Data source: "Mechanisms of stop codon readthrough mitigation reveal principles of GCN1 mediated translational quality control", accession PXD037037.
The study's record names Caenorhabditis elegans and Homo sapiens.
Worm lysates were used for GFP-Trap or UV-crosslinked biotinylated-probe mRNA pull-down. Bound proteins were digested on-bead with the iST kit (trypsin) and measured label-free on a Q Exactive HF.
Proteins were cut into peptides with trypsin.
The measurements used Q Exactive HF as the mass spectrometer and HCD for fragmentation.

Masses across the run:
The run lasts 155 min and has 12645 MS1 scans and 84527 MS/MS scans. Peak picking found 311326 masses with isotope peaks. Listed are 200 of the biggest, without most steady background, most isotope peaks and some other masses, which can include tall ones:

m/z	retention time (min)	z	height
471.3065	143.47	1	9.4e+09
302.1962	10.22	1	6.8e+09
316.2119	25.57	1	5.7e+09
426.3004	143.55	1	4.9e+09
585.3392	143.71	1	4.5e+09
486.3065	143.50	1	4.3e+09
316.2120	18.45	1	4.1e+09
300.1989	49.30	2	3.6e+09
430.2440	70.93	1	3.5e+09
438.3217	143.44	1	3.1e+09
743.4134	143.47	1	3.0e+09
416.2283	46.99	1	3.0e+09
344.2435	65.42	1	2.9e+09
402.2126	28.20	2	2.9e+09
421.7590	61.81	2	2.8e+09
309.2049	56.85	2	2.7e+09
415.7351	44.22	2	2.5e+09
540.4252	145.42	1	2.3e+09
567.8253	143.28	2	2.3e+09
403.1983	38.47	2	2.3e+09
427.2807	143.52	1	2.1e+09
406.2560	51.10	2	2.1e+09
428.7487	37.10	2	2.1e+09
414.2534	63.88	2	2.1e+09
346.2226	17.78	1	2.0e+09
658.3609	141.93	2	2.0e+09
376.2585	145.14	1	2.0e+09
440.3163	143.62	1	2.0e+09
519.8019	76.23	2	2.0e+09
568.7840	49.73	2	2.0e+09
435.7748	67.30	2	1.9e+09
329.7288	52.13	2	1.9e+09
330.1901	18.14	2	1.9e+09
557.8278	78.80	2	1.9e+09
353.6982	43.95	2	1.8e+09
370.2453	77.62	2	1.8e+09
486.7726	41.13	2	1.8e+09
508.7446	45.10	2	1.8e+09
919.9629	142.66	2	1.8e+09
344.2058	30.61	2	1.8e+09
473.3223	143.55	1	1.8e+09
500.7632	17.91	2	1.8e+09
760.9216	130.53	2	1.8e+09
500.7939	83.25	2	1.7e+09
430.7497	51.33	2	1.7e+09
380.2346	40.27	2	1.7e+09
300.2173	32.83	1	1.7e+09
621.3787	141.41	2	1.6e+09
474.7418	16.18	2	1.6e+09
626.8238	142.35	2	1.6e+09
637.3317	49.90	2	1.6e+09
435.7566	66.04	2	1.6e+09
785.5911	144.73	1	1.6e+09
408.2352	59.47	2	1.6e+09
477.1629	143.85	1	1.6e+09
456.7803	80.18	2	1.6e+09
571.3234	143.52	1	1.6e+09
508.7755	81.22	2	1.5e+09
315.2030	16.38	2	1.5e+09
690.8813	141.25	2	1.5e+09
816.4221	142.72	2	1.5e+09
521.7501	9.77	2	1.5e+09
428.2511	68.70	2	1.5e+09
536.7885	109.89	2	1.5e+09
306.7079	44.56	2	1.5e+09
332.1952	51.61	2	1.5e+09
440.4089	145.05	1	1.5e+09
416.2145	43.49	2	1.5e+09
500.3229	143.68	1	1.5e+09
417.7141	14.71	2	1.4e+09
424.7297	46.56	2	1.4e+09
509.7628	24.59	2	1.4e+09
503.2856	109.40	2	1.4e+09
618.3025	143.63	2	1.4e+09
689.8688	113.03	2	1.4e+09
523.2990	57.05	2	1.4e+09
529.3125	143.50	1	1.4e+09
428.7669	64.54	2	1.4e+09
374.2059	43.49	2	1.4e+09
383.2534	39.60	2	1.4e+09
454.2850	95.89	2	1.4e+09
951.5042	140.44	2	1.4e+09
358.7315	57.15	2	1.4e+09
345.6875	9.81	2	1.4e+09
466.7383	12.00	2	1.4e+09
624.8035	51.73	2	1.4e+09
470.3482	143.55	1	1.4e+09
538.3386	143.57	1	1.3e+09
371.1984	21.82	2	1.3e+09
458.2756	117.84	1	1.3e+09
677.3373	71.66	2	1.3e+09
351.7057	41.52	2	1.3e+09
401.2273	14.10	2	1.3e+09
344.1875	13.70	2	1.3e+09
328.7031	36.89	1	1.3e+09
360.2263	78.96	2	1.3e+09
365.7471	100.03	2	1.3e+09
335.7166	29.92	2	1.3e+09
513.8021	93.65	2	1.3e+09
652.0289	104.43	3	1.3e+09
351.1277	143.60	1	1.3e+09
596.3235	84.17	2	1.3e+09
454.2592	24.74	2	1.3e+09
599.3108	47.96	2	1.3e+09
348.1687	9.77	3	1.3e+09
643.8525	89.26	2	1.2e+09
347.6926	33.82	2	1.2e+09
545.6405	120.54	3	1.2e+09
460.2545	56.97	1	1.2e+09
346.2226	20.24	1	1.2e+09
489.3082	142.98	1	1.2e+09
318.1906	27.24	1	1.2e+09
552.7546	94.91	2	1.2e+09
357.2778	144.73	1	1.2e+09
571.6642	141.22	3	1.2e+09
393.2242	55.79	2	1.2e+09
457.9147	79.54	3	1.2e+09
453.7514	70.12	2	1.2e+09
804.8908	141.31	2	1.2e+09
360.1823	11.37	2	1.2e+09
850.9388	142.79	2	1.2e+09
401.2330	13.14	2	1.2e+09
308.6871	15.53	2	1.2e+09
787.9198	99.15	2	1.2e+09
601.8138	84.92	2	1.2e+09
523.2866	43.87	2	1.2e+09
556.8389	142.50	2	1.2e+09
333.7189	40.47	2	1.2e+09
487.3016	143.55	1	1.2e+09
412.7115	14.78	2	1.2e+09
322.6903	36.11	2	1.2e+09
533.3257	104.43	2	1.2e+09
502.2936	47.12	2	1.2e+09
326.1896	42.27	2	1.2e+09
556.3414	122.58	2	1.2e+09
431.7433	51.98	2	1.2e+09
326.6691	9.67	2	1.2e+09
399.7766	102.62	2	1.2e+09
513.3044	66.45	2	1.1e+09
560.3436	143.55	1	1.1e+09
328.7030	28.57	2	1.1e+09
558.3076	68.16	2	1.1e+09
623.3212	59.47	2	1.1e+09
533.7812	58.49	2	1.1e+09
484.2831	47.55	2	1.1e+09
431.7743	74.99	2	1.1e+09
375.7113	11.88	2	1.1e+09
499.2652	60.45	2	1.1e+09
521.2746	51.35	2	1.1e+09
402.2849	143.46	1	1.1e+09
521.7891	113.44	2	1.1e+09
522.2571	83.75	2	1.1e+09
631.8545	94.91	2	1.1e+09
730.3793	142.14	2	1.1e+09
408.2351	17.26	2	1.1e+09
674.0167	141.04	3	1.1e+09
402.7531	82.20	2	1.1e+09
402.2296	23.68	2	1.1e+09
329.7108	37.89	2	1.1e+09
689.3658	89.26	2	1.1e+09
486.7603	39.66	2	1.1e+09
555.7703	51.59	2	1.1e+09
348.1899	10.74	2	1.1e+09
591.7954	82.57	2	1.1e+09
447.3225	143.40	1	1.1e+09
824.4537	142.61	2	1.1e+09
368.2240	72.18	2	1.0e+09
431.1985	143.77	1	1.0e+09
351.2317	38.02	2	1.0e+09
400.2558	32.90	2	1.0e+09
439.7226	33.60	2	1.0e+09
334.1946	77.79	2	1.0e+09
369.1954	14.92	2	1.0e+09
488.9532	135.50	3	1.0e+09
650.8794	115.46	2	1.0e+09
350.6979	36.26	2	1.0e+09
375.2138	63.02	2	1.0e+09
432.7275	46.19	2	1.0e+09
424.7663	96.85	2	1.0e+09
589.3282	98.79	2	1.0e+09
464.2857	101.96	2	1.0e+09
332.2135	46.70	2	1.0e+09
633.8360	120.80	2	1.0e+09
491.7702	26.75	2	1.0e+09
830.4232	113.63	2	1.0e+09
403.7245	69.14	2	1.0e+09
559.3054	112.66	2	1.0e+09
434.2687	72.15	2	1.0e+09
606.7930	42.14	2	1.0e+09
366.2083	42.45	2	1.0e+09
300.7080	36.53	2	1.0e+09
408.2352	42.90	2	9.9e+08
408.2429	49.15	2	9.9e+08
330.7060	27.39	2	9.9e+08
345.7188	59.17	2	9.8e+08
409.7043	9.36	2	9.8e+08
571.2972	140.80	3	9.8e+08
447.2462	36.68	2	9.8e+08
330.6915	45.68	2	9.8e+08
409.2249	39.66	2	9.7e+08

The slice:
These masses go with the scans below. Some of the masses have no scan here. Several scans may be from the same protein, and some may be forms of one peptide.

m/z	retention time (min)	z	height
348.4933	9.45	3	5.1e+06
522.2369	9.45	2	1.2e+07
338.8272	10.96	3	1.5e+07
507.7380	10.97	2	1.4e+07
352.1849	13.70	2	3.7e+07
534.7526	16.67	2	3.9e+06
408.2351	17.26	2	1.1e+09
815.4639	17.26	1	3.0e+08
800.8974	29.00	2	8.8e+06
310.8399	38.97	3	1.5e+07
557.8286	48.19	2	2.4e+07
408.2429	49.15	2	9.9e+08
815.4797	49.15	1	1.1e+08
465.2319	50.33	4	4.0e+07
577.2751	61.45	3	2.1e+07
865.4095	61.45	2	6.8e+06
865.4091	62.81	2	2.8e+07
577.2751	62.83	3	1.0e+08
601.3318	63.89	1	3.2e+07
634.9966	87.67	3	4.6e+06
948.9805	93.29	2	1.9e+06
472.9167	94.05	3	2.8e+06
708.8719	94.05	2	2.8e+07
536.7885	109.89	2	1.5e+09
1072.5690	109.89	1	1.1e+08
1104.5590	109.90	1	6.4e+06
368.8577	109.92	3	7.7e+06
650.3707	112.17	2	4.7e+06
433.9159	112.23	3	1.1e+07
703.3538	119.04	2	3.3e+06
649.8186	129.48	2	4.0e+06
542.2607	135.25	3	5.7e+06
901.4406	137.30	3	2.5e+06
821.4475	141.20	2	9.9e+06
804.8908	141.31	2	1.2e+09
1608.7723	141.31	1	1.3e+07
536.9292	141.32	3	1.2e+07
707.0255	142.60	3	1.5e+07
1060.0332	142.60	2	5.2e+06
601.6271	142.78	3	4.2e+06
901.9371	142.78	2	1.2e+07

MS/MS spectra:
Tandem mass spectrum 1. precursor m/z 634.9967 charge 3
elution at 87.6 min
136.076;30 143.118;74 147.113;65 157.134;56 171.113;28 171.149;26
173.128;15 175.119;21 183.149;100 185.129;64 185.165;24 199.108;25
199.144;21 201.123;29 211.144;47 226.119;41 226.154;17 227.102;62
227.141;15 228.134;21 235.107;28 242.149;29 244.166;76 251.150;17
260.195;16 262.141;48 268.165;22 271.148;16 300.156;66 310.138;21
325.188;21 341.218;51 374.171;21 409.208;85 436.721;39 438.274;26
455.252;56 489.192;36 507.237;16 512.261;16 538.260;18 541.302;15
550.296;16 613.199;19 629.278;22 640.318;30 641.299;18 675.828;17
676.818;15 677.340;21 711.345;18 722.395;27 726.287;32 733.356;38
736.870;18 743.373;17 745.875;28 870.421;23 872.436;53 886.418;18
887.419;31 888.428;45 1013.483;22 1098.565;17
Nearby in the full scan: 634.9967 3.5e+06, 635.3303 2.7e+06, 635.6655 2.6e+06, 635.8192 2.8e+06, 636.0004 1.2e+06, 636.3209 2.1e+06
Proposed sequence: LADLHTVEDERWPPPK
Estimated confidence: very high
From: Large ribosomal subunit protein mL41 (mrpl-41, P90993)
Peak identities: y2 at 244.17; b3 at 300.16; y1 at 147.11; b2 at 185.13; a2 at 157.13; y7^2 at 455.25; y3 at 341.22; b12^2 at 733.36; b11^2 at 640.32; y12^2 at 745.88; y3^2 at 171.11; y4 at 438.27; b15-NH3^2 at 870.42; y11^2 at 677.34; y12-H2O^2 at 736.87; y2-H2O at 226.15; b5 at 550.30; y2-NH3 at 227.14

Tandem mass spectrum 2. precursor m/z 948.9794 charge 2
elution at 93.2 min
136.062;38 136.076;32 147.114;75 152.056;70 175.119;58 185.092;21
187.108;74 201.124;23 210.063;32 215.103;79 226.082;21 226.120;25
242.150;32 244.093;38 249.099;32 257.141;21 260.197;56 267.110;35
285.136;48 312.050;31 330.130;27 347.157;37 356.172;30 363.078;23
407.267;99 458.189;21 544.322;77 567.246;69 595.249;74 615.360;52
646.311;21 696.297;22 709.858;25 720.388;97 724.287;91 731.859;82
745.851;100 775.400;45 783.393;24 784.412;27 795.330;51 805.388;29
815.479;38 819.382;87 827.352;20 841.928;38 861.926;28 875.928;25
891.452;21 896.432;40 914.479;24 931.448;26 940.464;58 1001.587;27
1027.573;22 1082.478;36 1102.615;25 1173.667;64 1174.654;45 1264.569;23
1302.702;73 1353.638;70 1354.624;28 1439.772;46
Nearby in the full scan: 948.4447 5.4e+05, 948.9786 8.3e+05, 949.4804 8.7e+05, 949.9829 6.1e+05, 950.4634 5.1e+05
Proposed sequence: DVDQHEATK[+58.0055]SIAHFLK
Estimated confidence: moderate
From: Small ribosomal subunit protein eS19 (rps-19, O18650), if the peptide is right
Peak identities: b13^2 at 745.85; y3 at 407.27; y12^2 at 720.39; b6 at 724.29; b14^2 at 819.38; b2 at 215.10; y4 at 544.32; y1 at 147.11; a2 at 187.11; b5 at 595.25; y11 at 1302.70; b12 at 1353.64; y10 at 1173.67; precursor-NH3^2 at 940.46; y2 at 260.20; y5 at 615.36; b7 at 795.33; int HF at 285.14; y12 at 1439.77; y13-H2O^2 at 775.40; y7 at 815.48; int DQ at 244.09; y14^2 at 841.93; b9 at 1082.48; int HE at 267.11; int HE-H2O at 249.10; int AHF at 356.17; y8 at 1001.59; y13^2 at 784.41; b3 at 330.13; b15^2 at 875.93; y9 at 1102.62; int SI at 201.12; b11-H2O at 1264.57; a6 at 696.30; y15^2 at 891.45; b4 at 458.19; int HF-CO at 257.14

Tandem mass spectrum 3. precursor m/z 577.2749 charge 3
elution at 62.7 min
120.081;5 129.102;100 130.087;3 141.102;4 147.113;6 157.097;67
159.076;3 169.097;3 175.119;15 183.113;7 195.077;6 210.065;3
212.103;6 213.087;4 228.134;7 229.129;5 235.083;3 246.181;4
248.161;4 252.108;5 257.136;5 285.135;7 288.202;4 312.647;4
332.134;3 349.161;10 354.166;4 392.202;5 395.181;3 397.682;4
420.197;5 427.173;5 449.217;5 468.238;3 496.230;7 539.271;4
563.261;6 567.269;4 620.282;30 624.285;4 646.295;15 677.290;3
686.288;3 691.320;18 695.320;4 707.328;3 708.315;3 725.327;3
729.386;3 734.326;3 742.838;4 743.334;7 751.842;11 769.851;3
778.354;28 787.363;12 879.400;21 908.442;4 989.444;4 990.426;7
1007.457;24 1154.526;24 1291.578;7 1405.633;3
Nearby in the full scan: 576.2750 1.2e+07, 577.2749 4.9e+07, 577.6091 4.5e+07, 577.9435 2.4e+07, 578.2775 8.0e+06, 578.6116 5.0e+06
Proposed sequence: GVAPNHFQTSAGN[+0.9840]C[+57.0215]LR
Estimated confidence: high
From: Small ribosomal subunit protein eS19 (rps-19, O18650)
Peak identities: a2 at 129.10; b2 at 157.10; y5 at 620.28; y7 at 778.35; y10 at 1154.53; y9 at 1007.46; y8 at 879.40; y6 at 691.32; y11^2 at 646.30; y1 at 175.12; y14^2 at 787.36; y13^2 at 751.84; int PNH at 349.16; int HF at 285.14; int PNHF at 496.23; y9-NH3 at 990.43; y11 at 1291.58; b3 at 228.13; y13-NH3^2 at 743.33; y4 at 563.26; int PN at 212.10; F immonium at 120.08; int NH at 252.11; int APNH at 420.20; y9-H2O at 989.44; y13-H2O^2 at 742.84; int PNHFQ at 624.29; y2 at 288.20; int AP-CO at 141.10; y12 at 1405.63; int SA at 159.08; int AP at 169.10

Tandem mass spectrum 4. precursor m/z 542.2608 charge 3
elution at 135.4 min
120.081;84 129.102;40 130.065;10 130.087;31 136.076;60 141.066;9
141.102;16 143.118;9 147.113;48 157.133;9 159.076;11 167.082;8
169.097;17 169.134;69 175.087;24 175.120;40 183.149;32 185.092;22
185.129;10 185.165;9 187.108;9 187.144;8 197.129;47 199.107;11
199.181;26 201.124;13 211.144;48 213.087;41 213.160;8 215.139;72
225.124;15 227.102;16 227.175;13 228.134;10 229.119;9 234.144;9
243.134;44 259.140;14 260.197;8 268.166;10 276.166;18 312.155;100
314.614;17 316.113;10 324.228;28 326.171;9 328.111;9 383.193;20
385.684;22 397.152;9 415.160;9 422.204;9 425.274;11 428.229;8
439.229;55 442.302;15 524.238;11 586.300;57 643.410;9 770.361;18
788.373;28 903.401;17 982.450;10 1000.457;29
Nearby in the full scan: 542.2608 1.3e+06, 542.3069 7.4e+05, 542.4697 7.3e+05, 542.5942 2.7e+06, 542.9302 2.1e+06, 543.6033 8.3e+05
Proposed sequence: ELAPVDPDW[+15.9949]FYTR
Estimated confidence: high
From: Small ribosomal subunit protein eS19 (rps-19, O18650)
Peak identities: int PVD at 312.16; F immonium at 120.08; a2 at 215.14; Y immonium at 136.08; y4 at 586.30; y3 at 439.23; b2 at 243.13; y1 at 175.12; y7 at 1000.46; y5 at 788.37; y5-H2O^2 at 385.68; int APVD at 383.19; y5-H2O at 770.36; y2 at 276.17; y6 at 903.40; b2-H2O at 225.12; y2-NH3 at 259.14; int PVDPD at 524.24; y7-H2O at 982.45; int APV at 268.17; y3-NH3 at 422.20; int PDW[+15.9949] at 415.16

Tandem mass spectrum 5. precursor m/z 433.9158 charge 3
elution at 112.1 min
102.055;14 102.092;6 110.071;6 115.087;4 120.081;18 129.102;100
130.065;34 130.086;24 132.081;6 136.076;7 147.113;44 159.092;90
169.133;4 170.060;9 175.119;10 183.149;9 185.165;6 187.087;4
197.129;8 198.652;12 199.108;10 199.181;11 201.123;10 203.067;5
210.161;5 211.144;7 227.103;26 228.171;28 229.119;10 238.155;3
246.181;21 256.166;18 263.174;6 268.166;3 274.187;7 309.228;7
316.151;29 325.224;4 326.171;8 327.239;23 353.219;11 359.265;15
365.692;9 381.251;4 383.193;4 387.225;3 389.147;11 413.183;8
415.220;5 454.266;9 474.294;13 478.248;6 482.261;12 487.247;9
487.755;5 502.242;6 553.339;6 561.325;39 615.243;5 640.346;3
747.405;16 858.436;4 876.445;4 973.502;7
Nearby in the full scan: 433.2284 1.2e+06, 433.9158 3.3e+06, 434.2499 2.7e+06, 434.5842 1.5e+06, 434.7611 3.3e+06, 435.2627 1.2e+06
Proposed sequence: VKVPEWSDLVK
Estimated confidence: very high
From: Small ribosomal subunit protein eS19 (rps-19, O18650)
Peak identities: y1-H2O at 129.10; W immonium at 159.09; y1 at 147.11; y5 at 561.33; int SDL at 316.15; b2 at 228.17; int PE at 227.10; y1-NH3 at 130.09; b3 at 327.24; y2 at 246.18; y6 at 747.41; y3 at 359.27; E immonium at 102.06; y4 at 474.29; int WSD at 389.15; int PE-CO at 199.11; int DL-CO at 201.12; int DL at 229.12; y6-NH3^2 at 365.69; int KVPE at 454.27; int VP at 197.13; int VPE at 326.17; int PEW at 413.18; b3-H2O at 309.23; b2-NH3 at 211.14; y8 at 973.50; b5 at 553.34; y8-H2O^2 at 478.25; int SDLV at 415.22; int SD at 203.07; int PEWSD at 615.24; b2-H2O at 210.16; int KVP at 325.22; y7-H2O at 858.44; y7 at 876.45; int VP-CO at 169.13; b5-H2O^2 at 268.17

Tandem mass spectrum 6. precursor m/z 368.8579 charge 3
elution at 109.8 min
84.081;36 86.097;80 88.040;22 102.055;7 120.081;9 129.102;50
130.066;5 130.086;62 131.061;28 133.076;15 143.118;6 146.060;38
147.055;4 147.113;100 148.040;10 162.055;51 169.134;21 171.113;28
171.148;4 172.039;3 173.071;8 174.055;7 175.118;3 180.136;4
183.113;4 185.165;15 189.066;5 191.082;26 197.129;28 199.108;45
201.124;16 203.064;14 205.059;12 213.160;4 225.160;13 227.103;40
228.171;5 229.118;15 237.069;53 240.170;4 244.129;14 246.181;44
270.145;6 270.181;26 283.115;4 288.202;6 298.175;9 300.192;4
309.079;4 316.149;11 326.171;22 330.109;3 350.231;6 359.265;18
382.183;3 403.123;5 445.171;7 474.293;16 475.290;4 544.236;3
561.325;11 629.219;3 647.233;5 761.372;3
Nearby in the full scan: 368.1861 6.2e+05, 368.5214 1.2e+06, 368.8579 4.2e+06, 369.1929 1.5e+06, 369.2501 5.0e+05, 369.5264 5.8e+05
Relative to scan 5, this peptide measures about 195.17 Da lighter. Recurring here: that scan's y1, y2, y3, y4 and y5.
Proposed sequence: VPEW[+31.9898]SDLVK
Estimated confidence: high
From: Small ribosomal subunit protein eS19 (rps-19, O18650)
Peak identities: y1 at 147.11; L/I immonium at 86.10; y1-NH3 at 130.09; y1-H2O at 129.10; y2 at 246.18; K-NH3 immonium at 84.08; b2 at 197.13; D immonium at 88.04; b3 at 326.17; a2 at 169.13; y3 at 359.27; y4 at 474.29; int SDL at 316.15; y5 at 561.33; a3 at 298.18; E immonium at 102.06; int PEW[+31.9898] at 445.17; y2-H2O at 228.17; int PEW[+31.9898]SD at 647.23; y3^2 at 180.14; b4 at 544.24

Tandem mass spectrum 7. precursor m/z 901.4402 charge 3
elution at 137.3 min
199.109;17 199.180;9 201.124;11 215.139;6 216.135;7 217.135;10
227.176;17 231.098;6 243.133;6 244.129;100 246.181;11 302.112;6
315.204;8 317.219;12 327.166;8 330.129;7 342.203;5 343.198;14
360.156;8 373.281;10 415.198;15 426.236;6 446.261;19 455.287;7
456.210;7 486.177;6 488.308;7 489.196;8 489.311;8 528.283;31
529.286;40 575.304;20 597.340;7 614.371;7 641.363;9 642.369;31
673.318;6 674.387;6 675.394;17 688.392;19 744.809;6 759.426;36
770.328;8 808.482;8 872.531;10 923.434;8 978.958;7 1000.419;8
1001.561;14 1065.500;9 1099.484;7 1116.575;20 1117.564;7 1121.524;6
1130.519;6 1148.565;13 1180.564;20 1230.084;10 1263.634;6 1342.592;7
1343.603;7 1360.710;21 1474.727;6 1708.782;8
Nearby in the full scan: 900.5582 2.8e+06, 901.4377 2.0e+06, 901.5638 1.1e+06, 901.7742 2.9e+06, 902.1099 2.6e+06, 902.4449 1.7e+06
Proposed sequence: SGVVTEGVQHSM[+15.9949]NPFDEIALEEAVK
Estimated confidence: very high
From: Electron transfer flavoprotein subunit beta (etfb-1, Q9TXI4)
Peak identities: b3 at 244.13; y7 at 759.43; y12 at 1360.71; y10 at 1116.58; y21^2 at 1180.56; y5 at 575.30; y6 at 688.39; y4 at 446.26; b4 at 343.20; y9 at 1001.56; y21-CH4SO^2 at 1148.57; y3 at 317.22; int VT at 201.12; y2 at 246.18; y22^2 at 1230.08; y19^2 at 1065.50; a4 at 315.20; int PFD at 360.16; y15 at 1708.78; y16^2 at 923.43; int PFDE at 489.20; b13 iso1 at 1343.60; int EEA at 330.13; b13 at 1342.59; a3 at 216.14; y17-NH3^2 at 978.96; y20-NH3^2 at 1121.52; int EI-CO at 215.14; int PFDEIA at 673.32; int TE at 231.10; b5-H2O at 426.24; y13 at 1474.73; y11 at 1263.63; int HSM[+15.9949]N at 486.18; int EI at 243.13

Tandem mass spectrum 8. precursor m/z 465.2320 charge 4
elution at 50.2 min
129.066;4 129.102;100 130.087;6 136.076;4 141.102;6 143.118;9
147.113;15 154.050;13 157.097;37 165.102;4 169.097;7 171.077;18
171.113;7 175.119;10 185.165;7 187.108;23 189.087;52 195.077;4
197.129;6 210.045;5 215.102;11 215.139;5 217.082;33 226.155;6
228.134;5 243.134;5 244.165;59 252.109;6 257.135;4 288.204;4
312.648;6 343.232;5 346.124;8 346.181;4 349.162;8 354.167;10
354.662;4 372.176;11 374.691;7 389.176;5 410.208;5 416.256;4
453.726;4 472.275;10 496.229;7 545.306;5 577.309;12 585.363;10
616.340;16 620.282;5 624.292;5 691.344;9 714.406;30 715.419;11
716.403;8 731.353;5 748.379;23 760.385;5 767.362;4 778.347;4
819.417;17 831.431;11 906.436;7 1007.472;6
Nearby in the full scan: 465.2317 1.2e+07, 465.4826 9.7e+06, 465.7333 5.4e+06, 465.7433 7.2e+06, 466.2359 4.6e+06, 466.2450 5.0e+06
Proposed sequence: GVAPNHFQTSAGNC[+57.0215]LR[+0.9840]K
Estimated confidence: very low
Also possible: GVAPNHFQTSAGN[+0.9840]C[+57.0215]LRK, very low
The fragments leave the site open.
From: Small ribosomal subunit protein eS19 (rps-19, O18650), if the peptide is right
Peak identities, assuming the first: a2 at 129.10; b2 at 157.10; y6 at 748.38; y7 at 819.42; y1 at 147.11; y4 at 577.31; y5 at 691.34; int PNH at 349.16; y8 at 906.44; int PNHF at 496.23; y6^2 at 374.69; y1-NH3 at 130.09; y6-NH3 at 731.35; b3 at 228.13; y7^2 at 410.21; y8^2 at 453.73; y13^2 at 767.36; y5^2 at 346.18

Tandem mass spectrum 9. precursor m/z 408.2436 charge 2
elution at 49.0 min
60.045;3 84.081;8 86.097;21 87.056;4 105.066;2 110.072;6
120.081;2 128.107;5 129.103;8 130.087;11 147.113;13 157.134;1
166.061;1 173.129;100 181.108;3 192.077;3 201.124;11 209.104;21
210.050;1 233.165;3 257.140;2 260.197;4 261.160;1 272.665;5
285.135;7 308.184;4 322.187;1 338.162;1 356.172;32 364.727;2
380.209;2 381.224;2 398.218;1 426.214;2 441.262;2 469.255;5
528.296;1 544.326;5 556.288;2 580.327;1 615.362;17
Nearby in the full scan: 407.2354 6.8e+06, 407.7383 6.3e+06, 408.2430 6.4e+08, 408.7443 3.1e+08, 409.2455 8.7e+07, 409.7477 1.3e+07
Proposed sequence: SIAHFLK
Estimated confidence: high
From: Small ribosomal subunit protein eS19 (rps-19, O18650)
Peak identities: a2 at 173.13; int AHF at 356.17; int AH at 209.10; L/I immonium at 86.10; y5 at 615.36; y1 at 147.11; b2 at 201.12; y1-NH3 at 130.09; y1-H2O at 129.10; K-NH3 immonium at 84.08; int HF at 285.14; H immonium at 110.07; y4 at 544.33; int IAHF at 469.26; y4^2 at 272.67; y2 at 260.20; y5^2 at 308.18; a1 at 60.05; int AH-CO at 181.11; int FL-CO at 233.17; F immonium at 120.08; int HF-CO at 257.14; y6^2 at 364.73; b5 at 556.29; int FL at 261.16; int IAH at 322.19; int HFL at 398.22; a5 at 528.30

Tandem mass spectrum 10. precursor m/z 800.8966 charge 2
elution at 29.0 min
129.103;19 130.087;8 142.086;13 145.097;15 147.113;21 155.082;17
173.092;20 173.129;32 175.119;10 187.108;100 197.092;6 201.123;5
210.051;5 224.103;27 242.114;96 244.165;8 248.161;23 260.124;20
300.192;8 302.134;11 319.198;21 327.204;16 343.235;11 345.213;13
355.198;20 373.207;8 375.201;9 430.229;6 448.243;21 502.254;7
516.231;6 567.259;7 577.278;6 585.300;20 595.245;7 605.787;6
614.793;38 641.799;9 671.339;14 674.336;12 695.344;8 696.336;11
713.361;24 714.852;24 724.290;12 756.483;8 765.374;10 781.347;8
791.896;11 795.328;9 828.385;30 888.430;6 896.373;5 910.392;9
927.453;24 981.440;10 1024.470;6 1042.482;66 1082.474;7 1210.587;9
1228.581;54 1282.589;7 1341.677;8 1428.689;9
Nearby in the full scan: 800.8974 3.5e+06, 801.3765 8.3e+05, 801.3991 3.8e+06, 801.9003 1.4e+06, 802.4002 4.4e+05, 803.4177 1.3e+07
Proposed sequence: ATSIK[+58.0055]DVDQHEATK
Estimated confidence: moderate
From: Small ribosomal subunit protein eS19 (rps-19, O18650), if the peptide is right
Peak identities: b3-H2O at 242.11; y9 at 1042.48; y10 at 1228.58; y10^2 at 614.79; int SI-CO at 173.13; y7 at 828.39; y8 at 927.45; y6 at 713.36; y12^2 at 714.85; y2 at 248.16; y1 at 147.11; y3 at 319.20; y4 at 448.24; y5 at 585.30; b2 at 173.09; b3 at 260.12; b4-H2O at 355.20; y1-H2O at 129.10; b2-H2O at 155.08; a2 at 145.10; y11^2 at 671.34; a4 at 345.21; b6 at 674.34; y6-NH3 at 696.34; precursor-H2O^2 at 791.90; int K[+58.0055]D at 302.13; y13^2 at 765.37; y12 at 1428.69; b11^2 at 641.80; b4 at 373.21; y1-NH3 at 130.09; int IK[+58.0055] at 300.19; y6-H2O at 695.34; y11 at 1341.68; int SIK[+58.0055]D at 502.25; b11 at 1282.59; y4-H2O at 430.23; y9-H2O at 1024.47; b10^2 at 577.28; y10-H2O^2 at 605.79; b8 at 888.43; int K[+58.0055]DVD at 516.23; int SI at 201.12

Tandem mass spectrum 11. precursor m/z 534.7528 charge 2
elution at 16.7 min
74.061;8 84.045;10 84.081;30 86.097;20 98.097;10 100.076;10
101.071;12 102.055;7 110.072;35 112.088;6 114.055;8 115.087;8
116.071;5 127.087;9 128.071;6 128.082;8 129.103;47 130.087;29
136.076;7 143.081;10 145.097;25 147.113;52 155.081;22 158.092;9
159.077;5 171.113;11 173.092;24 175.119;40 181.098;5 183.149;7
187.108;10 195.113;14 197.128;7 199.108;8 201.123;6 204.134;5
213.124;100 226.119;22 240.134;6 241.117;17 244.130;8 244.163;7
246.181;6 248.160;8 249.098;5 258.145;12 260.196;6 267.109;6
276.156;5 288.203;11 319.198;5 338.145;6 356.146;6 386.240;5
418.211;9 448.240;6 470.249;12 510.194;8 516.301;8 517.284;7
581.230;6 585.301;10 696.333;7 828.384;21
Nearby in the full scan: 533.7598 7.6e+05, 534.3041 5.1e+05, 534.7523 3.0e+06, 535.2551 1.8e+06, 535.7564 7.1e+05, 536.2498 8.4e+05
Proposed sequence: [+26.0157]-DVDQHEATK
Estimated confidence: high
From: Small ribosomal subunit protein eS19 (rps-19, O18650)
Peak identities: a2 at 213.12; y1 at 147.11; y1-H2O at 129.10; H immonium at 110.07; K-NH3 immonium at 84.08; y1-NH3 at 130.09; y7 at 828.38; b2 at 241.12; Q immonium at 101.07; E-H2O immonium at 84.05; y5 at 585.30; y2 at 248.16; T immonium at 74.06; int DQHE at 510.19; a1 at 114.06; E immonium at 102.06; y6-NH3 at 696.33; y4 at 448.24; int HEA at 338.15; b3 at 356.15; y3 at 319.20

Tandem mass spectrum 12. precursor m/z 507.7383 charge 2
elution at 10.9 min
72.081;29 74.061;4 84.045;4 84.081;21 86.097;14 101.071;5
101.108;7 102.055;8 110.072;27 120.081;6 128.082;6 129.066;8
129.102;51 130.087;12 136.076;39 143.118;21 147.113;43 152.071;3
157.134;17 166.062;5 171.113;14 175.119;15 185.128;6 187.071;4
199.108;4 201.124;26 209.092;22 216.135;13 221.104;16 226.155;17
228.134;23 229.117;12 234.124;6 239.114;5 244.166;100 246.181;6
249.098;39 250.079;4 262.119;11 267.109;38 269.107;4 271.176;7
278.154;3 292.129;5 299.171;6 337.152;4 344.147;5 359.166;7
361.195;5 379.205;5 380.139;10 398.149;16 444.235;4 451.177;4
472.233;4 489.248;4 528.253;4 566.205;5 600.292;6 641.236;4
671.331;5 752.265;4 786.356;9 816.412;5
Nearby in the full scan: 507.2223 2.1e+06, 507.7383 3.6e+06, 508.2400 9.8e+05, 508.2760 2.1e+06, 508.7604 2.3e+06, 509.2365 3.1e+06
Proposed sequence: VEDAGAGHMK
Estimated confidence: very high
From: Electron transfer flavoprotein subunit beta (etfb-1, Q9TXI4)
Peak identities: y1-H2O at 129.10; y1 at 147.11; V immonium at 72.08; H immonium at 110.07; a2 at 201.12; K-NH3 immonium at 84.08; y1-NH3 at 130.09; b2 at 229.12; y8 at 786.36; E immonium at 102.06; K immonium at 101.11; y6 at 600.29; b3 at 344.15; y7 at 671.33; E-H2O immonium at 84.05; y4 at 472.23; y2 at 278.15

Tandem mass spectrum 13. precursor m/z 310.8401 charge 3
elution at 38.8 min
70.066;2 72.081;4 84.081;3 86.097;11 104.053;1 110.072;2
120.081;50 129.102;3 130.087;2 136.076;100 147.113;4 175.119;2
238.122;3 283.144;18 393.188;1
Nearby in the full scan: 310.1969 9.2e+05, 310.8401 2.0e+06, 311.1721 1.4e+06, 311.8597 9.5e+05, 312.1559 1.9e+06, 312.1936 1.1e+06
Proposed sequence: LESFHVAK
Estimated confidence: low
From: Electron transfer flavoprotein subunit beta (etfb-1, Q9TXI4), if the peptide is right
Peak identities: F immonium at 120.08; L/I immonium at 86.10; V immonium at 72.08; y1 at 147.11; y1-H2O at 129.10; K-NH3 immonium at 84.08; y1-NH3 at 130.09; H immonium at 110.07

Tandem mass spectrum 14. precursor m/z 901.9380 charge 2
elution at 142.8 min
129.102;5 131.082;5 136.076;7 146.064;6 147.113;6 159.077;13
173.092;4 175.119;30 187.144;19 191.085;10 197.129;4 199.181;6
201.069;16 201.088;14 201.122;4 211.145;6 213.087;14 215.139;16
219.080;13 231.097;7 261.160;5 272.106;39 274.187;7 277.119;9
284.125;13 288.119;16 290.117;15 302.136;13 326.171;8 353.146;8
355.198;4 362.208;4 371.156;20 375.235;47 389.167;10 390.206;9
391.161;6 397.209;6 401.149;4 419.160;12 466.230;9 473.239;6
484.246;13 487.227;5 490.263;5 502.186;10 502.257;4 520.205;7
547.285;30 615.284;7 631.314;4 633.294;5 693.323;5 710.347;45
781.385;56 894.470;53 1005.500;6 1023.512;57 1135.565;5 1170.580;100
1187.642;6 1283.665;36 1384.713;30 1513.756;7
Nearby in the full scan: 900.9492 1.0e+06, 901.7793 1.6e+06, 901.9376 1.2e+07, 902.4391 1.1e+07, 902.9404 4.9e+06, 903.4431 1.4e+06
Proposed sequence: MSAETLFELAYGDTVR
Estimated confidence: very high
From: Large ribosomal subunit protein mL41 (mrpl-41, P90993)
Peak identities: y10 at 1170.58; y9 at 1023.51; y7 at 781.39; y8 at 894.47; y3 at 375.24; y6 at 710.35; b3-H2O at 272.11; y11 at 1283.67; y5 at 547.29; y12 at 1384.71; y1 at 175.12; int TL-CO at 187.14; int SAE at 288.12; b2-H2O at 201.07; int TL at 215.14; b3 at 290.12; int AE at 201.09; int ET-H2O at 213.09; int SA at 159.08; int AET-H2O at 284.13; b2 at 219.08; int AET at 302.14; b4 at 419.16; int SAET at 389.17; a2 at 191.09; int FE at 277.12; int LFE at 390.21; y2 at 274.19; b6-H2O at 615.28; Y immonium at 136.08; y13 at 1513.76; int ET at 231.10; b5 at 520.21; y4-NH3 at 473.24; y9-H2O at 1005.50; y4 at 490.26; int SA-CO at 131.08; y6-NH3 at 693.32; int LF at 261.16; b6 at 633.29; b4-H2O at 401.15; int TV at 201.12; int TL-H2O at 197.13; int AE-CO at 173.09; int TLF at 362.21

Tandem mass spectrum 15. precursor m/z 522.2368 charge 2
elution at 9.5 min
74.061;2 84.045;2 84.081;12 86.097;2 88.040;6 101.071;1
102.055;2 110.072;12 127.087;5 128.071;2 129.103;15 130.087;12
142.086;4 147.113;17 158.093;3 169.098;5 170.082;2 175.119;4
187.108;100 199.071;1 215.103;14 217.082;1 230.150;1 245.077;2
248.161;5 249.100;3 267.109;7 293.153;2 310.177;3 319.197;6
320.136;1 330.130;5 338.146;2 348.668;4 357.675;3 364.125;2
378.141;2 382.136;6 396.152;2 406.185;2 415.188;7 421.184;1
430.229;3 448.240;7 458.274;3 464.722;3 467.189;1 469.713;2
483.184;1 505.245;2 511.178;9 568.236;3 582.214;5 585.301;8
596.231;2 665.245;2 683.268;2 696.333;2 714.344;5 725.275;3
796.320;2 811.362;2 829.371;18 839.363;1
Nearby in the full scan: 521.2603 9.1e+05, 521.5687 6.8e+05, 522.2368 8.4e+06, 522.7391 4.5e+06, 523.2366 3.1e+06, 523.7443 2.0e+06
Against scan 11, this peptide measures about 25.03 Da lighter. Shared peaks include that scan's y1, y2, y3, y4 and y5.
Proposed sequence: DVDQ[+0.9840]HEATK
Estimated confidence: very high
From: Small ribosomal subunit protein eS19 (rps-19, O18650)
Peak identities: a2 at 187.11; y7 at 829.37; y1 at 147.11; y1-H2O at 129.10; b2 at 215.10; H immonium at 110.07; K-NH3 immonium at 84.08; y1-NH3 at 130.09; int DQ[+0.9840]HE at 511.18; y5 at 585.30; y7^2 at 415.19; int Q[+0.9840]H at 267.11; y4 at 448.24; int DQ[+0.9840]H at 382.14; a1 at 88.04; y3 at 319.20; y2 at 248.16; y6 at 714.34; b3 at 330.13; y6-H2O^2 at 348.67; b6 at 725.28; y8^2 at 464.72; y6^2 at 357.68; a5 at 568.24; y4-H2O at 430.23; y5^2 at 293.15; int Q[+0.9840]HE at 396.15; b5 at 596.23; E immonium at 102.06; int DQ[+0.9840] at 245.08; y7-H2O at 811.36; int HEA at 338.15; y6-H2O at 696.33; T immonium at 74.06; int Q[+0.9840]HE-H2O at 378.14; y7-H2O^2 at 406.19; E-H2O immonium at 84.05; int DQ[+0.9840]-CO at 217.08; y2-H2O at 230.15; int HEA-H2O at 320.14; int Q[+0.9840]HEA at 467.19

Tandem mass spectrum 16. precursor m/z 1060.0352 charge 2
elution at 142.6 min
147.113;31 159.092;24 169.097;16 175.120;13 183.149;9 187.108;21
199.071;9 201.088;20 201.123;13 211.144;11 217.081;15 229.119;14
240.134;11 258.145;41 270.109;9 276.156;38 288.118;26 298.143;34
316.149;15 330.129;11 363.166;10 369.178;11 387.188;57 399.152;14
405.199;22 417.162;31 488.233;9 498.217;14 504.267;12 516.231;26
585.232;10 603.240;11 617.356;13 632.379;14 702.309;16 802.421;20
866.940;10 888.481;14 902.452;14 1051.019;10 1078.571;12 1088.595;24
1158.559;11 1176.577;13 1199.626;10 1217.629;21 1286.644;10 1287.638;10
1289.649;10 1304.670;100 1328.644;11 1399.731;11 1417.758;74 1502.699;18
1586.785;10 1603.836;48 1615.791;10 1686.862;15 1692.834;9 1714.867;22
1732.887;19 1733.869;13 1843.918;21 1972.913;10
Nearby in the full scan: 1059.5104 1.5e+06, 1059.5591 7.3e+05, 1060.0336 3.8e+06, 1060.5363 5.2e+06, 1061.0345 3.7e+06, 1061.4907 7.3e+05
Proposed sequence: VSEAEWLSESLRDLVEEK
Estimated confidence: very high
From: Large ribosomal subunit protein mL62 (mrpl-58, Q95QC2)
Peak identities: y11 at 1304.67; y12 at 1417.76; b4 at 387.19; y13 at 1603.84; y2-H2O at 258.15; y2 at 276.16; b3-H2O at 298.14; y1 at 147.11; int SEAE at 417.16; b5 at 516.23; int SEA at 288.12; y9 at 1088.60; W immonium at 159.09; y3 at 405.20; b15 at 1714.87; y10 at 1217.63; b2 at 187.11; b16 at 1843.92; int EA at 201.09; y13^2 at 802.42; y14 at 1732.89; b13 at 1502.70; b2-H2O at 169.10; b6 at 702.31; int SE at 217.08; a15 at 1686.86; b3 at 316.15; b5-H2O at 498.22; y15^2 at 902.45; int DL at 229.12; y7 at 888.48; int LS at 201.12; y5 at 617.36; y4 at 504.27; b4-H2O at 369.18; y12-H2O at 1399.73; int EAE at 330.13; y11-NH3 at 1287.64; y10-H2O at 1199.63; b14 at 1615.79; precursor-H2O^2 at 1051.02; y14^2 at 866.94; int SE-H2O at 199.07; int SEA-H2O at 270.11; a5 at 488.23

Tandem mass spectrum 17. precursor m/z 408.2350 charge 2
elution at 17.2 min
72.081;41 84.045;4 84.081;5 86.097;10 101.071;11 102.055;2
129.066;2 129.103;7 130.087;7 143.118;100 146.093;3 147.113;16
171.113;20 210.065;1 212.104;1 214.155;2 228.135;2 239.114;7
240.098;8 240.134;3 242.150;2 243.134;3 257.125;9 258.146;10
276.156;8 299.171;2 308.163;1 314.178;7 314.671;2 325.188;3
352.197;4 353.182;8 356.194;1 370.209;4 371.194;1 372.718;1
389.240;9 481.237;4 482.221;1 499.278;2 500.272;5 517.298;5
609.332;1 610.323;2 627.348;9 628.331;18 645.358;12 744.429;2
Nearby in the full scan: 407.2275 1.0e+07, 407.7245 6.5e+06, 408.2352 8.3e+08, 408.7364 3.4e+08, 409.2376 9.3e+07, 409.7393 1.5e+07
Proposed sequence: AVQQLEK
Estimated confidence: very high
From: Small ribosomal subunit protein eS19 (rps-19, O18650) (or a close relative)
Peak identities: a2 at 143.12; V immonium at 72.08; b2 at 171.11; y5-NH3 at 628.33; y1 at 147.11; y5 at 645.36; Q immonium at 101.07; L/I immonium at 86.10; y2-H2O at 258.15; int QQ at 257.13; y5-H2O at 627.35; y3 at 389.24; y2 at 276.16; int QLE-H2O at 353.18; y1-H2O at 129.10; y5-H2O^2 at 314.18; y1-NH3 at 130.09; y4 at 517.30; y4-NH3 at 500.27; K-NH3 immonium at 84.08; int QQL at 370.21; E-H2O immonium at 84.05; int LE at 243.13; b3 at 299.17; int VQ at 228.14; y5-NH3^2 at 314.67; y6 at 744.43; int QL at 242.15; E immonium at 102.06; int QL-CO at 214.16; int VQQ at 356.19; int QLE at 371.19; y6^2 at 372.72

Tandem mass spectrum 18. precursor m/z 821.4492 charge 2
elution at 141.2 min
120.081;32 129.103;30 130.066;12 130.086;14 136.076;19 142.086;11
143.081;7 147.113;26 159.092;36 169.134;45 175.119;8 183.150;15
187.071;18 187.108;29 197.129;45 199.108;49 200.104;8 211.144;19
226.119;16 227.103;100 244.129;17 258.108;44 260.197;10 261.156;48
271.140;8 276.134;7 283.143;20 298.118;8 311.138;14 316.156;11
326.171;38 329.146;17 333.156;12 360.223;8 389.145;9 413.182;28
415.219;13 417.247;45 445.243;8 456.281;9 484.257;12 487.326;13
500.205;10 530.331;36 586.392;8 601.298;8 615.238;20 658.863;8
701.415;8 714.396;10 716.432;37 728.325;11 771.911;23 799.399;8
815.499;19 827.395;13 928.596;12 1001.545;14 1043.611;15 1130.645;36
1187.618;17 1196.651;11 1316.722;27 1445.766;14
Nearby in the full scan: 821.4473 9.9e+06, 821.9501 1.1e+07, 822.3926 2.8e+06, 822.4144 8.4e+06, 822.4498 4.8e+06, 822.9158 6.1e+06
Compared with scan 6, the neutral mass is about 537.33 Da heavier. The peaks in common include scan 6's b2, b3 and y1.
Proposed sequence: VPEWSDLVK[+58.0055]LGVNK
Estimated confidence: moderate
From: Small ribosomal subunit protein eS19 (rps-19, O18650), if the peptide is right
Peak identities: int PE at 227.10; int PE-CO at 199.11; y2 at 261.16; y4 at 417.25; a2 at 169.13; b2 at 197.13; b3 at 326.17; y6 at 716.43; W immonium at 159.09; y10 at 1130.65; y5 at 530.33; y1-H2O at 129.10; int PEW at 413.18; y11 at 1316.72; y1 at 147.11; y13^2 at 771.91; int PEWSD at 615.24; y7 at 815.50; y2-NH3 at 244.13; y9 at 1043.61; y1-NH3 at 130.09; y12 at 1445.77; b7 at 827.40; int SDLV at 415.22; int PEWSDL at 728.33; y8-NH3^2 at 456.28; int WSD at 389.15; y3 at 360.22; int GVN at 271.14; y11^2 at 658.86; a7 at 799.40

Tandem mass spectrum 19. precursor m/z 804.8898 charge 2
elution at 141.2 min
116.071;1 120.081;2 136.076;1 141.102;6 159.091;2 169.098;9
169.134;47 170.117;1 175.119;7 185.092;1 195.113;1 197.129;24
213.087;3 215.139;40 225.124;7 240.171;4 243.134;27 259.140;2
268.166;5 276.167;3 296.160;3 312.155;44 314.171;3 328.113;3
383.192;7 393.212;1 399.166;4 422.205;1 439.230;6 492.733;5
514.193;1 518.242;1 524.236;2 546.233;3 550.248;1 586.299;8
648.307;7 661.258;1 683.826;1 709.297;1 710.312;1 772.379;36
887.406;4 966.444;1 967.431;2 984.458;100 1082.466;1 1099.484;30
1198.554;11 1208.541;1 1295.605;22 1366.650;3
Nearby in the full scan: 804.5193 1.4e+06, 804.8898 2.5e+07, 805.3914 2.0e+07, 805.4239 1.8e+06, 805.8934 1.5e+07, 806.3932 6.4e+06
Relative to scan 4, the neutral mass is about 16.00 Da lighter. The peaks in common include scan 4's b2, y1, y2, y3 and y4. Shifted by that mass: scan 4's y5 to 772.38, y6 to 887.41, y7 to 984.46.
Proposed sequence: ELAPVDPDWFYTR
Estimated confidence: very high
From: Small ribosomal subunit protein eS19 (rps-19, O18650)
Peak identities: y7 at 984.46; int PV-CO at 169.13; int PVD at 312.16; a2 at 215.14; y5 at 772.38; y8 at 1099.48; b2 at 243.13; int PV at 197.13; y10 at 1295.61; y9 at 1198.55; int AP at 169.10; y4 at 586.30; b2-H2O at 225.12; y1 at 175.12; y10^2 at 648.31; int APVD at 383.19; int AP-CO at 141.10; y3 at 439.23; y7^2 at 492.73; int APV at 268.17; y6 at 887.41; int PDW at 399.17; int DP at 213.09; b3-H2O at 296.16; y2 at 276.17; y11 at 1366.65; int DPD at 328.11; b3 at 314.17; int PDWF at 546.23; y7-NH3 at 967.43; int PVDPD at 524.24; F immonium at 120.08; W immonium at 159.09; y2-NH3 at 259.14; Y immonium at 136.08; y8^2 at 550.25; y3-NH3 at 422.21; y8-NH3 at 1082.47; int DPDW at 514.19; int DP-CO at 185.09; int PDWFY at 709.30; int PVDPDW at 710.31; y11^2 at 683.83; y7-H2O at 966.44; b4-H2O at 393.21

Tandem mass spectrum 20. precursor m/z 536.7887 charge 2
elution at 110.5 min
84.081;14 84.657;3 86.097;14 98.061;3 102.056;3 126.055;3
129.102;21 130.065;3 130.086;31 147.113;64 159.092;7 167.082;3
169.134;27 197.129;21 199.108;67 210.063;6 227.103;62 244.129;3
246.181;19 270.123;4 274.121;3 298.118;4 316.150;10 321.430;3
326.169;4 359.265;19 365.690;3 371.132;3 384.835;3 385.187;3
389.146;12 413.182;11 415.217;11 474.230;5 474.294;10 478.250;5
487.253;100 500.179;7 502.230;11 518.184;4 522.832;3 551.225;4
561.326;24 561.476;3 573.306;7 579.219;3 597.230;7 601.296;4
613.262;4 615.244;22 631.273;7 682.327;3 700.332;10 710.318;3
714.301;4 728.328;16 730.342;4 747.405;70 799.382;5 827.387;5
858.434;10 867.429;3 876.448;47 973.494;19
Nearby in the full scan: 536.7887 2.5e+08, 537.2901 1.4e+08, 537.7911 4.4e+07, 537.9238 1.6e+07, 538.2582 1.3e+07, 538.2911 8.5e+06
Relative to scan 6, this peptide measures about 31.99 Da lighter. The peaks in common include that scan's b2, b3, y1, y2, y3, y4 and y5.
Proposed sequence: VPEWSDLVK
Estimated confidence: very high
From: Small ribosomal subunit protein eS19 (rps-19, O18650)
Peak identities: y8^2 at 487.25; y6 at 747.41; int PE-CO at 199.11; y1 at 147.11; int PE at 227.10; y7 at 876.45; y1-NH3 at 130.09; a2 at 169.13; y5 at 561.33; int PEWSD at 615.24; y1-H2O at 129.10; b2 at 197.13; y3 at 359.27; y2 at 246.18; y8 at 973.49; int PEWSDL at 728.33; K-NH3 immonium at 84.08; L/I immonium at 86.10; int WSD at 389.15; int PEW at 413.18; int SDLV at 415.22; int WSDL at 502.23; y7-H2O at 858.43; y4 at 474.29; int SDL at 316.15; W immonium at 159.09; y8-H2O^2 at 478.25; b7 at 827.39; b6 at 714.30; b3 at 326.17; int WS at 274.12; y6-NH3^2 at 365.69; E immonium at 102.06

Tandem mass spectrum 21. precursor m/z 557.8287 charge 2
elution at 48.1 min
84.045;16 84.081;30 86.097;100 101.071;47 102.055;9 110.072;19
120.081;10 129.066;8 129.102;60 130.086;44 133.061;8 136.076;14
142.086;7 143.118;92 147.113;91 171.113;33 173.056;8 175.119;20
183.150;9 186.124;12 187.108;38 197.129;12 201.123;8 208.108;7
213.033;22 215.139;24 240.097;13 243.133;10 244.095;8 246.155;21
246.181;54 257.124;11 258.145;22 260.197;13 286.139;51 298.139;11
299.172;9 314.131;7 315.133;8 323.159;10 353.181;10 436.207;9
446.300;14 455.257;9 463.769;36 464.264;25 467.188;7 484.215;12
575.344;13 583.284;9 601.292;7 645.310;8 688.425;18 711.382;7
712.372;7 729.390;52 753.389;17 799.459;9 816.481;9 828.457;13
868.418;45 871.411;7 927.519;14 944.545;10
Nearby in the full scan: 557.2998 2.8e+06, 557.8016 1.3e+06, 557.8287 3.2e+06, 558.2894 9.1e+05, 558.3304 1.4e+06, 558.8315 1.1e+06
Against scan 17, this peptide measures about 299.19 Da heavier. Recurring here: scan 17's b2, b3 and y1. Moved by the same mass: that scan's y2 to 575.34 (y4 here), y3 to 688.43 (y5 here), y4 to 816.48 (y6 here), y5 to 944.55 (y7 here).
Proposed sequence: AVQQLEK[+58.0055]IK
Estimated confidence: moderate
From: Small ribosomal subunit protein eS19 (rps-19, O18650), if the peptide is right
Peak identities: L/I immonium at 86.10; a2 at 143.12; y1 at 147.11; y1-H2O at 129.10; Q immonium at 101.07; y1-NH3 at 130.09; y7-H2O^2 at 463.77; b2 at 171.11; K-NH3 immonium at 84.08; y7-NH3^2 at 464.26; y5 at 688.43; E-H2O immonium at 84.05; y7-NH3 at 927.52; y3 at 446.30; y2 at 260.20; y4 at 575.34; y7 at 944.55; b3 at 299.17; y6 at 816.48; y6-NH3 at 799.46; E immonium at 102.06

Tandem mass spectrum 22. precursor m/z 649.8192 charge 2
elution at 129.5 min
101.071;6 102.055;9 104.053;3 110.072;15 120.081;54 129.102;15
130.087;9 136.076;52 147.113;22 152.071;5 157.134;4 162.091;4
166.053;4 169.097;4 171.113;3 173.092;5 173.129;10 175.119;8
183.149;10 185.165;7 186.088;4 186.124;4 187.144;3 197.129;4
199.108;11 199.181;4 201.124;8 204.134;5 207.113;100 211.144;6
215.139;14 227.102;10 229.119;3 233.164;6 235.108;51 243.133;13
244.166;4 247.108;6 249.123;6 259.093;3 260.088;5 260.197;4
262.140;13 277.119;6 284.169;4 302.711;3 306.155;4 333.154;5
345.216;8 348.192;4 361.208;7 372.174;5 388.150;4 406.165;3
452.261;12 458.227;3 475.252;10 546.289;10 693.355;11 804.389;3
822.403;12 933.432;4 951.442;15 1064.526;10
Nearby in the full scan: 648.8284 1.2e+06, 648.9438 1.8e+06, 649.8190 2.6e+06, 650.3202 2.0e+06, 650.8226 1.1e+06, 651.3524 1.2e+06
Proposed sequence: SFLEEFANVDK
Estimated confidence: very high
From: Vacuolar protein sorting-associated protein 45 (vps-45, H2KYN0)
Peak identities: a2 at 207.11; F immonium at 120.08; b2 at 235.11; y1 at 147.11; y1-H2O at 129.10; y8 at 951.44; int LE-CO at 215.14; int LE at 243.13; y2 at 262.14; y7 at 822.40; y6 at 693.36; y5 at 546.29; y9 at 1064.53; y4 at 475.25; y1-NH3 at 130.09; E immonium at 102.06; y3 at 361.21; int EF at 277.12; int EF-CO at 249.12; int FAN at 333.15; int LEE at 372.17; int AN at 186.09; b3 at 348.19; y8-H2O at 933.43; y7-H2O at 804.39; y4-NH3 at 458.23; int EE at 259.09

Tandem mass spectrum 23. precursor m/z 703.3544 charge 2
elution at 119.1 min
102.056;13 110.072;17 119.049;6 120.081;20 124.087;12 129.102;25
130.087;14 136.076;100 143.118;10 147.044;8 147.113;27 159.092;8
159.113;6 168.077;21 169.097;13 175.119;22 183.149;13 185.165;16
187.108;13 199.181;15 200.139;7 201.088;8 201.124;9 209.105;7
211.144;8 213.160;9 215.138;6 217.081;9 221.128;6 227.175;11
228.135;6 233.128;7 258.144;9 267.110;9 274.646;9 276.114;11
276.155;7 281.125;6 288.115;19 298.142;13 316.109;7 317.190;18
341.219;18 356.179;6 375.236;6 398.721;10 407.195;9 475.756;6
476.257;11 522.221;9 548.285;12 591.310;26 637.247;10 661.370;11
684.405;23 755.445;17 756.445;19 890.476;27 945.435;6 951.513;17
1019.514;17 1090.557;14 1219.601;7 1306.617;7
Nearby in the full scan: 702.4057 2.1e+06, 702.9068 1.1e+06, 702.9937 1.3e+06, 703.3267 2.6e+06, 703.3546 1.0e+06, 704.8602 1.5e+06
Against scan 16, this peptide measures about 713.36 Da lighter. Recurring here: that scan's b2. Shifted by that mass: scan 16's y7 to 175.12 (y1 here), y9 to 375.24 (y3 here), y11 to 591.31 (y5 here), y13 to 890.48 (y7 here), y14 to 1019.51 (y8 here).
Proposed sequence: VSEAEWLSESLR
Estimated confidence: very high
From: Large ribosomal subunit protein mL62 (mrpl-58, Q95QC2)
Peak identities: y7 at 890.48; y5 at 591.31; y1 at 175.12; y8 at 1019.51; y9 at 1090.56; b2-H2O at 169.10; E immonium at 102.06; b3-H2O at 298.14; b2 at 187.11; W immonium at 159.09; y10 at 1219.60; y11 at 1306.62; y3 at 375.24; a2 at 159.11

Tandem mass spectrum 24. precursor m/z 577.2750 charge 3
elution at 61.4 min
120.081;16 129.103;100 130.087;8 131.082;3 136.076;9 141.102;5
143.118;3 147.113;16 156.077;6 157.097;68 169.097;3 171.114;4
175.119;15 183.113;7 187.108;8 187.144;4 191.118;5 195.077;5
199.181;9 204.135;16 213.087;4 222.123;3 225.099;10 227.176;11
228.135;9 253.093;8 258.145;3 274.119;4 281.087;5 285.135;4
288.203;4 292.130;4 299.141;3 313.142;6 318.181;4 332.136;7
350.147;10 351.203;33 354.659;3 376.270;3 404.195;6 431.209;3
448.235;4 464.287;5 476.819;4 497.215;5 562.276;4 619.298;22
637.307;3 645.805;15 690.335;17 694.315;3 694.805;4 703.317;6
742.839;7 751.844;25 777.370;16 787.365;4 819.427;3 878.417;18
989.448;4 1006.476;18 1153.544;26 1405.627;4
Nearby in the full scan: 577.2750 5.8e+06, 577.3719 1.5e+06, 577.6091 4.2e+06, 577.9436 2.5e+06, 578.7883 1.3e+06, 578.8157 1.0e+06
Same precursor as scan 3. A modification may sit on another residue here, which would move the fragments between the two sites. The peaks in common include that scan's b2, b3, y1, y2, y12, y13^2 and y14^2.
Proposed sequence: GVAPN[+0.9840]HFQTSAGNC[+57.0215]LR
Estimated confidence: very high
From: Small ribosomal subunit protein eS19 (rps-19, O18650)
Peak identities: a2 at 129.10; b2 at 157.10; y10 at 1153.54; y13^2 at 751.84; y5 at 619.30; y9 at 1006.48; y8 at 878.42; y6 at 690.34; F immonium at 120.08; y7 at 777.37; y11^2 at 645.81; y1 at 175.12; int N[+0.9840]H-CO at 225.10; int PN[+0.9840]H at 350.15; b3 at 228.14; int N[+0.9840]H at 253.09; y13-H2O^2 at 742.84; y12^2 at 703.32; int PN[+0.9840]HF at 497.22; int AP-CO at 141.10; y3 at 448.24; y4 at 562.28; int HF at 285.14; y14^2 at 787.37; y12 at 1405.63; y9-NH3 at 989.45; int VA at 171.11; int PN[+0.9840] at 213.09; y12-NH3^2 at 694.81; y2 at 288.20; int AP at 169.10; y3-NH3 at 431.21; y12-H2O^2 at 694.32; int VA-CO at 143.12

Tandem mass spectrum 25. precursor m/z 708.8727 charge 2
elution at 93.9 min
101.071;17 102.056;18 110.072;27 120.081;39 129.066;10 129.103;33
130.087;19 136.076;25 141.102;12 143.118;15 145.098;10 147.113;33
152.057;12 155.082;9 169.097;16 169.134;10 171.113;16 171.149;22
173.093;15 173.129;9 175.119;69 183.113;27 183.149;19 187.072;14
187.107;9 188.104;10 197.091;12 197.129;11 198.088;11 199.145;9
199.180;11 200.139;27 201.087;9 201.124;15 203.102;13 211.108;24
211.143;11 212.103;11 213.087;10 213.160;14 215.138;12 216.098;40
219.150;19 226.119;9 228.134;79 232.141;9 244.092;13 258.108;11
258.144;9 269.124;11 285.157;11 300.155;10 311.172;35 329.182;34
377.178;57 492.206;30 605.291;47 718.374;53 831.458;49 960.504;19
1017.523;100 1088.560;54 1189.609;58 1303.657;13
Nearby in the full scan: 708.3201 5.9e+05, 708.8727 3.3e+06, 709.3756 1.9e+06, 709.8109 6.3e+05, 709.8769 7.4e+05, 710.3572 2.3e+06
Proposed sequence: INTAGELIIDSDR
Estimated confidence: very high
From: Large ribosomal subunit protein mL62 (mrpl-58, Q95QC2)
Peak identities: y9 at 1017.52; b2 at 228.13; y1 at 175.12; y11 at 1189.61; y3 at 377.18; y10 at 1088.56; y6 at 718.37; y7 at 831.46; y5 at 605.29; int NT at 216.10; b3-H2O at 311.17; b3 at 329.18; y4 at 492.21; a2 at 200.14; b2-NH3 at 211.11; y8 at 960.50; E immonium at 102.06; int AG-CO at 101.07; int TA at 173.09; int GE at 187.07; y12 at 1303.66; int NT-H2O at 198.09; int AGE at 258.11; int TA-CO at 145.10; int AG at 129.07; int GEL at 300.16; int NT-CO at 188.10; int TA-H2O at 155.08

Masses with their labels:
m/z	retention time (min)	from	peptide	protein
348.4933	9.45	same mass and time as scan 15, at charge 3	DVDQ[+0.9840]HEATK	rps-19
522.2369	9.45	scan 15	DVDQ[+0.9840]HEATK	rps-19
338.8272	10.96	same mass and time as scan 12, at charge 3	VEDAGAGHMK	etfb-1
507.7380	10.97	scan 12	VEDAGAGHMK	etfb-1
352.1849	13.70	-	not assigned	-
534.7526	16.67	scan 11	[+26.0157]-DVDQHEATK	rps-19
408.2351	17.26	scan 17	AVQQLEK	rps-19 (or a close relative)
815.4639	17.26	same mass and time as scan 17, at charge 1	AVQQLEK	rps-19 (or a close relative)
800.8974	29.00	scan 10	ATSIK[+58.0055]DVDQHEATK (uncertain)	rps-19, if the peptide is right
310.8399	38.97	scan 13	LESFHVAK (uncertain)	etfb-1, if the peptide is right
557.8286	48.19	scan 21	AVQQLEK[+58.0055]IK (uncertain)	rps-19, if the peptide is right
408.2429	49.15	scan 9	SIAHFLK	rps-19
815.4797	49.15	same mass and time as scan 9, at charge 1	SIAHFLK	rps-19
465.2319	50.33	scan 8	GVAPNHFQTSAGNC[+57.0215]LR[+0.9840]K (only a guess)	rps-19, if the peptide is right
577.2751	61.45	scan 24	GVAPN[+0.9840]HFQTSAGNC[+57.0215]LR	rps-19
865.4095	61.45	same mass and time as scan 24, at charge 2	GVAPN[+0.9840]HFQTSAGNC[+57.0215]LR	rps-19
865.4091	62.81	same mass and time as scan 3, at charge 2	GVAPNHFQTSAGN[+0.9840]C[+57.0215]LR	rps-19
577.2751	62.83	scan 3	GVAPNHFQTSAGN[+0.9840]C[+57.0215]LR	rps-19
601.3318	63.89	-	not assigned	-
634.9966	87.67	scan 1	LADLHTVEDERWPPPK	mrpl-41
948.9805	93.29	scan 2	DVDQHEATK[+58.0055]SIAHFLK (uncertain)	rps-19, if the peptide is right
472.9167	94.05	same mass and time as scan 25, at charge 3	INTAGELIIDSDR	mrpl-58
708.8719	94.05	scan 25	INTAGELIIDSDR	mrpl-58
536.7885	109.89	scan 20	VPEWSDLVK	rps-19
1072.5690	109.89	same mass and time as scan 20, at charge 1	VPEWSDLVK	rps-19
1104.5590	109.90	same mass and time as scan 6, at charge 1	VPEW[+31.9898]SDLVK	rps-19
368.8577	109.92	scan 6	VPEW[+31.9898]SDLVK	rps-19
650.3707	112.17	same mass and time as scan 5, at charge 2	VKVPEWSDLVK	rps-19
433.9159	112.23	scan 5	VKVPEWSDLVK	rps-19
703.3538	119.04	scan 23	VSEAEWLSESLR	mrpl-58
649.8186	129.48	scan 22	SFLEEFANVDK	vps-45
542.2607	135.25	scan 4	ELAPVDPDW[+15.9949]FYTR	rps-19
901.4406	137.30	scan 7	SGVVTEGVQHSM[+15.9949]NPFDEIALEEAVK	etfb-1
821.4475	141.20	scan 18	VPEWSDLVK[+58.0055]LGVNK (uncertain)	rps-19, if the peptide is right
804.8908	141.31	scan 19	ELAPVDPDWFYTR	rps-19
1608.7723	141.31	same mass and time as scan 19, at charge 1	ELAPVDPDWFYTR	rps-19
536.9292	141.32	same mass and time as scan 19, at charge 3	ELAPVDPDWFYTR	rps-19
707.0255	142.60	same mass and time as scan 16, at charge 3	VSEAEWLSESLRDLVEEK	mrpl-58
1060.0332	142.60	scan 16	VSEAEWLSESLRDLVEEK	mrpl-58
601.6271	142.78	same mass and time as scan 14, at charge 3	MSAETLFELAYGDTVR	mrpl-41
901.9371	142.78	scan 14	MSAETLFELAYGDTVR	mrpl-41

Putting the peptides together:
- Scans 1 and 14: 2 peptides of Large ribosomal subunit protein mL41 (mrpl-41, P90993). These scans cover residues 138-169 of its 180 residues.
- Scans 3, 4, 5, 6, 9, 11, 15, 17, 19, 20 and 24: 7 peptides of Small ribosomal subunit protein eS19 (rps-19, O18650). These scans cover residues 9-24, 29-39, 45-57, 86-101 and 103-109 of its 146 residues. 1 of the peptides could also come from a close relative. Scans 2, 8, 10, 18 and 21 may belong here too.
- Scans 7 and 12: 2 peptides of Electron transfer flavoprotein subunit beta (etfb-1, Q9TXI4). These scans cover residues 24-48 and 150-159 of its 255 residues. Scan 13 may belong here too.
- Scans 16, 23 and 25: 3 peptides of Large ribosomal subunit protein mL62 (mrpl-58, Q95QC2). These scans cover residues 61-78 and 83-95 of its 165 residues.